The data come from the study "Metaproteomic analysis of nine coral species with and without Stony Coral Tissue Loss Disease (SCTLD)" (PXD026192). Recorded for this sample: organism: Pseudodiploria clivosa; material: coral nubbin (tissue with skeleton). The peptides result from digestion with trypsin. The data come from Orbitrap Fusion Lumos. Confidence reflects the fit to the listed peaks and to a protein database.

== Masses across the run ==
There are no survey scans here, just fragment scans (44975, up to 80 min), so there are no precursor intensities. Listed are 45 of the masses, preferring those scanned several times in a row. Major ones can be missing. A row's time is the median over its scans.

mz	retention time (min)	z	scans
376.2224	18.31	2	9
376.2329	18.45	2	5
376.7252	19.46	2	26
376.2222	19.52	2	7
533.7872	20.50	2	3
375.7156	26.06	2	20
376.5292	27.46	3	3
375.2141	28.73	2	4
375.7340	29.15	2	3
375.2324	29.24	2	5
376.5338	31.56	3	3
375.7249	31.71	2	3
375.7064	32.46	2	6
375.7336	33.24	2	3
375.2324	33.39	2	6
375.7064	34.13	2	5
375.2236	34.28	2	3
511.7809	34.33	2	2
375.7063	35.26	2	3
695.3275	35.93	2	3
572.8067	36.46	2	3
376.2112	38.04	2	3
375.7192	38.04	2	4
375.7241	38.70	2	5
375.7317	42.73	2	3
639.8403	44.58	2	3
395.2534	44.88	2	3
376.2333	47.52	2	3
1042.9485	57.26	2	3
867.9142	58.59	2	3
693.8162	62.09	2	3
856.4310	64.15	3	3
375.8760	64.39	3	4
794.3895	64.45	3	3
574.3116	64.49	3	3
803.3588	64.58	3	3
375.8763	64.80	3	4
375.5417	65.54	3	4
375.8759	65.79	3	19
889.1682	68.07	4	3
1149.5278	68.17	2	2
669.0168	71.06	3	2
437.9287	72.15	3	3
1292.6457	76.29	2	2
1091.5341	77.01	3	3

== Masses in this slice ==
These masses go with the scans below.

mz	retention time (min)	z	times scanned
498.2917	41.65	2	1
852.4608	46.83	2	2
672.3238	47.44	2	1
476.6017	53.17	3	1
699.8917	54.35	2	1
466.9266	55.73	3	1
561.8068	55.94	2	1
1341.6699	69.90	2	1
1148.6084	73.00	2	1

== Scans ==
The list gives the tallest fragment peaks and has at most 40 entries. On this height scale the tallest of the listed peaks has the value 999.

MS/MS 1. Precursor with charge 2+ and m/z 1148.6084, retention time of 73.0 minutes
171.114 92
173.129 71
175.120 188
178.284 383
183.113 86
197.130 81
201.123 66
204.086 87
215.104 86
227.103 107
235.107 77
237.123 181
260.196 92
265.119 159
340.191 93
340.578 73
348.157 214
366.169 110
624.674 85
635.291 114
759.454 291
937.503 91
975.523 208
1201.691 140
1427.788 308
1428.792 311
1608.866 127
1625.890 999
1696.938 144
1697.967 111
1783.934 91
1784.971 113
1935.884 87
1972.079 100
Likeliest peptide: TYTFSAPTPELLTDWVSVLR
Match confidence: 90%
What each peak is: 175.120: y1 | 759.454: y6 | 975.523: y8 | 1201.691: y10 | 1427.788: y12 | 1625.890: y14 | 1696.938: y15 | 1783.934: y16 | 265.119: b2 | 366.169: b3 | 1608.866: y14-NH3 | 348.157: b3-H2O | 237.123: a2 | 227.103: internal-PE | 235.107: internal-FS | 1428.792: y12 isotope

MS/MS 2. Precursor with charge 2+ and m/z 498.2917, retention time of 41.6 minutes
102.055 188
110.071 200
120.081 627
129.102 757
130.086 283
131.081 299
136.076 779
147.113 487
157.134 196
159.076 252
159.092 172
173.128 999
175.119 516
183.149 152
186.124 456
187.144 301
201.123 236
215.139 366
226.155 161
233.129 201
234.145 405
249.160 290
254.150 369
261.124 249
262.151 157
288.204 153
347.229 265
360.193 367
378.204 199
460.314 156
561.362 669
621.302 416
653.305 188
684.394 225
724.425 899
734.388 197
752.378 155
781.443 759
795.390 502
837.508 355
Likeliest peptide: GTLYTLISK
Match confidence: 99%
What each peak is: 147.113: y1 | 234.145: y2 | 347.229: y3 | 460.314: y4 | 561.362: y5 | 724.425: y6 | 837.508: y7 | 159.076: b2 | 129.102: y1-H2O | 130.086: y1-NH3 | 254.150: b3-H2O | 131.081: a2 | 360.193: internal-TLY-H2O | 378.204: internal-TLY | 136.076: immonium Y

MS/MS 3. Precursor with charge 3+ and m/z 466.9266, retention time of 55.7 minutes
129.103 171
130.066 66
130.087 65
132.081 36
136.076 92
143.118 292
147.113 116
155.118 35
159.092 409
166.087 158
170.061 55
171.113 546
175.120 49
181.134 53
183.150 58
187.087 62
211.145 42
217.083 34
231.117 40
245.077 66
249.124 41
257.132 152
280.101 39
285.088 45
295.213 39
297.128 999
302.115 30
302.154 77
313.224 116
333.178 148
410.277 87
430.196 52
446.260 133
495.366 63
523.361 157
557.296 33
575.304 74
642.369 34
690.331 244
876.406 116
Likeliest peptide: KLAPIWDELGEK
Match confidence: 99%
What each peak is: 147.113: y1 | 333.178: y3 | 446.260: y4 | 575.304: y5 | 690.331: y6 | 876.406: y7 | 313.224: b3 | 410.277: b4 | 523.361: b5 | 129.103: y1-H2O | 130.087: y1-NH3 | 557.296: y5-H2O | 430.196: y7-NH3++ | 295.213: b3-H2O | 495.366: a5 | 159.092: immonium W

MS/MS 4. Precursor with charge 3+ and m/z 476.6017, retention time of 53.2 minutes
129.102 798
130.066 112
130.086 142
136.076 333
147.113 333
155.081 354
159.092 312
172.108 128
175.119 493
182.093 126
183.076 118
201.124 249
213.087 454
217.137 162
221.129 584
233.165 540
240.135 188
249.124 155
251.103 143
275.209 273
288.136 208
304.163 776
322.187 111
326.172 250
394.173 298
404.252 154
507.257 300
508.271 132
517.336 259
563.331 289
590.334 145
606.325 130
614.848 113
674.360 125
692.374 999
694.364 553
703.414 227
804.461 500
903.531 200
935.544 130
Likeliest peptide: TFLMLKPDAVHR
Match confidence: 70%
Alternative assignments: none of these (30%)
What each peak is: 175.119: y1 | 694.364: y6 | 935.544: y8 | 590.334: y10++ | 249.124: b2 | 221.129: a2

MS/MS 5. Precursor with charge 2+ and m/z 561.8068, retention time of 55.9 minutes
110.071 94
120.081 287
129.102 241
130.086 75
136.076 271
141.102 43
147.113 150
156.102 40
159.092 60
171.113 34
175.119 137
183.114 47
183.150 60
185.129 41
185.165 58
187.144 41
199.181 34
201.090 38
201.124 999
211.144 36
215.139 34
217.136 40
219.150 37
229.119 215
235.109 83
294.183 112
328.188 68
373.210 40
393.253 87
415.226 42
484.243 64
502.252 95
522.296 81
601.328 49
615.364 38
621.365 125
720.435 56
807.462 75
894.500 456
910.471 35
Likeliest peptide: DISSVVEVFK
Match confidence: 99%
What each peak is: 147.113: y1 | 294.183: y2 | 393.253: y3 | 522.296: y4 | 621.365: y5 | 720.435: y6 | 807.462: y7 | 894.500: y8 | 229.119: b2 | 502.252: b5 | 601.328: b6 | 129.102: y1-H2O | 130.086: y1-NH3 | 484.243: b5-H2O | 201.124: a2 | 328.188: internal-VVE | 373.210: internal-SSVV | 120.081: immonium F

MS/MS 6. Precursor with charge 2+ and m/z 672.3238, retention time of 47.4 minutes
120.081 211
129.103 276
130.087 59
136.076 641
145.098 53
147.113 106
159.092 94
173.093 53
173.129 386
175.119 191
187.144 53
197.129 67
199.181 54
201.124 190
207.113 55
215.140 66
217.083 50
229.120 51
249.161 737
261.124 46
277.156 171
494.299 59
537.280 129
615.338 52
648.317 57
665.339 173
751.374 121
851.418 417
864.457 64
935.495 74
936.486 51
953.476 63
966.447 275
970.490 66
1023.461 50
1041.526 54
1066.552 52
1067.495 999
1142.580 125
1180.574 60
Likeliest peptide: YITDWQNTFR
Match confidence: 99%
What each peak is: 175.119: y1 | 537.280: y4 | 665.339: y5 | 851.418: y6 | 966.447: y7 | 1067.495: y8 | 1180.574: y9 | 277.156: b2 | 648.317: y5-NH3 | 249.161: a2 | 187.144: internal-IT-CO | 197.129: internal-IT-H2O | 215.140: internal-IT | 217.083: internal-TD | 120.081: immonium F | 136.076: immonium Y | 159.092: immonium W

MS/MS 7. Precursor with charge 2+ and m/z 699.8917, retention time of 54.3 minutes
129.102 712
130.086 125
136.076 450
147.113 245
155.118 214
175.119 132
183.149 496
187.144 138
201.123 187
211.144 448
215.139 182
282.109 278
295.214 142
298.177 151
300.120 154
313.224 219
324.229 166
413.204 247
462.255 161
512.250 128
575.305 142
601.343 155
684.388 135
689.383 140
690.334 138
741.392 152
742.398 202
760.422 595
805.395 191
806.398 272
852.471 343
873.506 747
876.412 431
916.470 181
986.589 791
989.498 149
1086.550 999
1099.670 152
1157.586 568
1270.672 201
The same neutral mass as scan 3, in a different charge state. Shared peaks include scan 3's b3, y1, y5, y6 and y7.
Likeliest peptide: KLAPIWDELGEK
Match confidence: 90%
What each peak is: 147.113: y1 | 575.305: y5 | 690.334: y6 | 876.412: y7 | 989.498: y8 | 1086.550: y9 | 1157.586: y10 | 1270.672: y11 | 313.224: b3 | 129.102: y1-H2O | 130.086: y1-NH3 | 295.214: b3-H2O | 512.250: internal-PIWD

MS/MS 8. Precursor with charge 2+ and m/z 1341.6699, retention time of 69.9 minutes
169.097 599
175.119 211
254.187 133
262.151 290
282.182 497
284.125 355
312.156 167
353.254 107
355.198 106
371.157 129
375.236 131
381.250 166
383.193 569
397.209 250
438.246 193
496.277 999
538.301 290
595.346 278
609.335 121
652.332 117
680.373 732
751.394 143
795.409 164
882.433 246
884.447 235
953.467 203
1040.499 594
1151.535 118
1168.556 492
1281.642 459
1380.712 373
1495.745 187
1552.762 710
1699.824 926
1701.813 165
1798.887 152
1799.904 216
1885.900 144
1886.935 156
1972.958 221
Likeliest peptide: VDPAIVDSSVFGN[+0.9840]VIQSASDAAYLSR
Match confidence: 99%
What each peak is: 175.119: y1 | 262.151: y2 | 375.236: y3 | 538.301: y4 | 609.335: y5 | 680.373: y6 | 795.409: y7 | 882.433: y8 | 953.467: y9 | 1040.499: y10 | 1168.556: y11 | 1281.642: y12 | 1380.712: y13 | 1495.745: y14 | 1552.762: y15 | 1699.824: y16 | 1798.887: y17 | 1972.958: y19 | 312.156: b3 | 383.193: b4 | 496.277: b5 | 595.346: b6 | 884.447: b9 | 1151.535: y11-NH3 | 355.198: a4 | 169.097: internal-PA | 282.182: internal-PAI | 284.125: internal-DPA | 381.250: internal-PAIV | 397.209: internal-DPAI | 1799.904: y17 isotope

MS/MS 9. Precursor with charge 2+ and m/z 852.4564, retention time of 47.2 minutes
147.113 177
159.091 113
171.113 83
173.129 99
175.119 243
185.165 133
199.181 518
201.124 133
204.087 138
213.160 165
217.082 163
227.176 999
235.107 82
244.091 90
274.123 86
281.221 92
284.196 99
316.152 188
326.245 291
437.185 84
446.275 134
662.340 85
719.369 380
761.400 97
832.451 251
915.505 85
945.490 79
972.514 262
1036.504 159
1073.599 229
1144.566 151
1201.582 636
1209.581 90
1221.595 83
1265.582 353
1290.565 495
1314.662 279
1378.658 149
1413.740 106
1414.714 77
Likeliest peptide: ILVLGGDGM[+15.9949]LGSETVAR
Match confidence: 99%
What each peak is: 175.119: y1 | 446.275: y4 | 662.340: y6 | 719.369: y7 | 832.451: y8 | 1036.504: y10 | 1265.582: y13 | 1378.658: y14 | 227.176: b2 | 326.245: b3 | 972.514: y10-CH4SO | 1144.566: y12-CH4SO | 1201.582: y13-CH4SO | 1314.662: y14-CH4SO | 1413.740: y15-CH4SO | 199.181: a2 | 171.113: internal-LG | 173.129: internal-TV-CO | 185.165: internal-LV-CO | 201.124: internal-TV | 213.160: internal-LV | 217.082: internal-SE

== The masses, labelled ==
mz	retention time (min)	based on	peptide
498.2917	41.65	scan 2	GTLYTLISK
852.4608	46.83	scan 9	ILVLGGDGM[+15.9949]LGSETVAR
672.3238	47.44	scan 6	YITDWQNTFR
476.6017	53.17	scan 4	TFLMLKPDAVHR (uncertain)
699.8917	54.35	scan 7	KLAPIWDELGEK
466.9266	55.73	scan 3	KLAPIWDELGEK
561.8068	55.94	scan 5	DISSVVEVFK
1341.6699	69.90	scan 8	VDPAIVDSSVFGN[+0.9840]VIQSASDAAYLSR
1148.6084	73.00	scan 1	TYTFSAPTPELLTDWVSVLR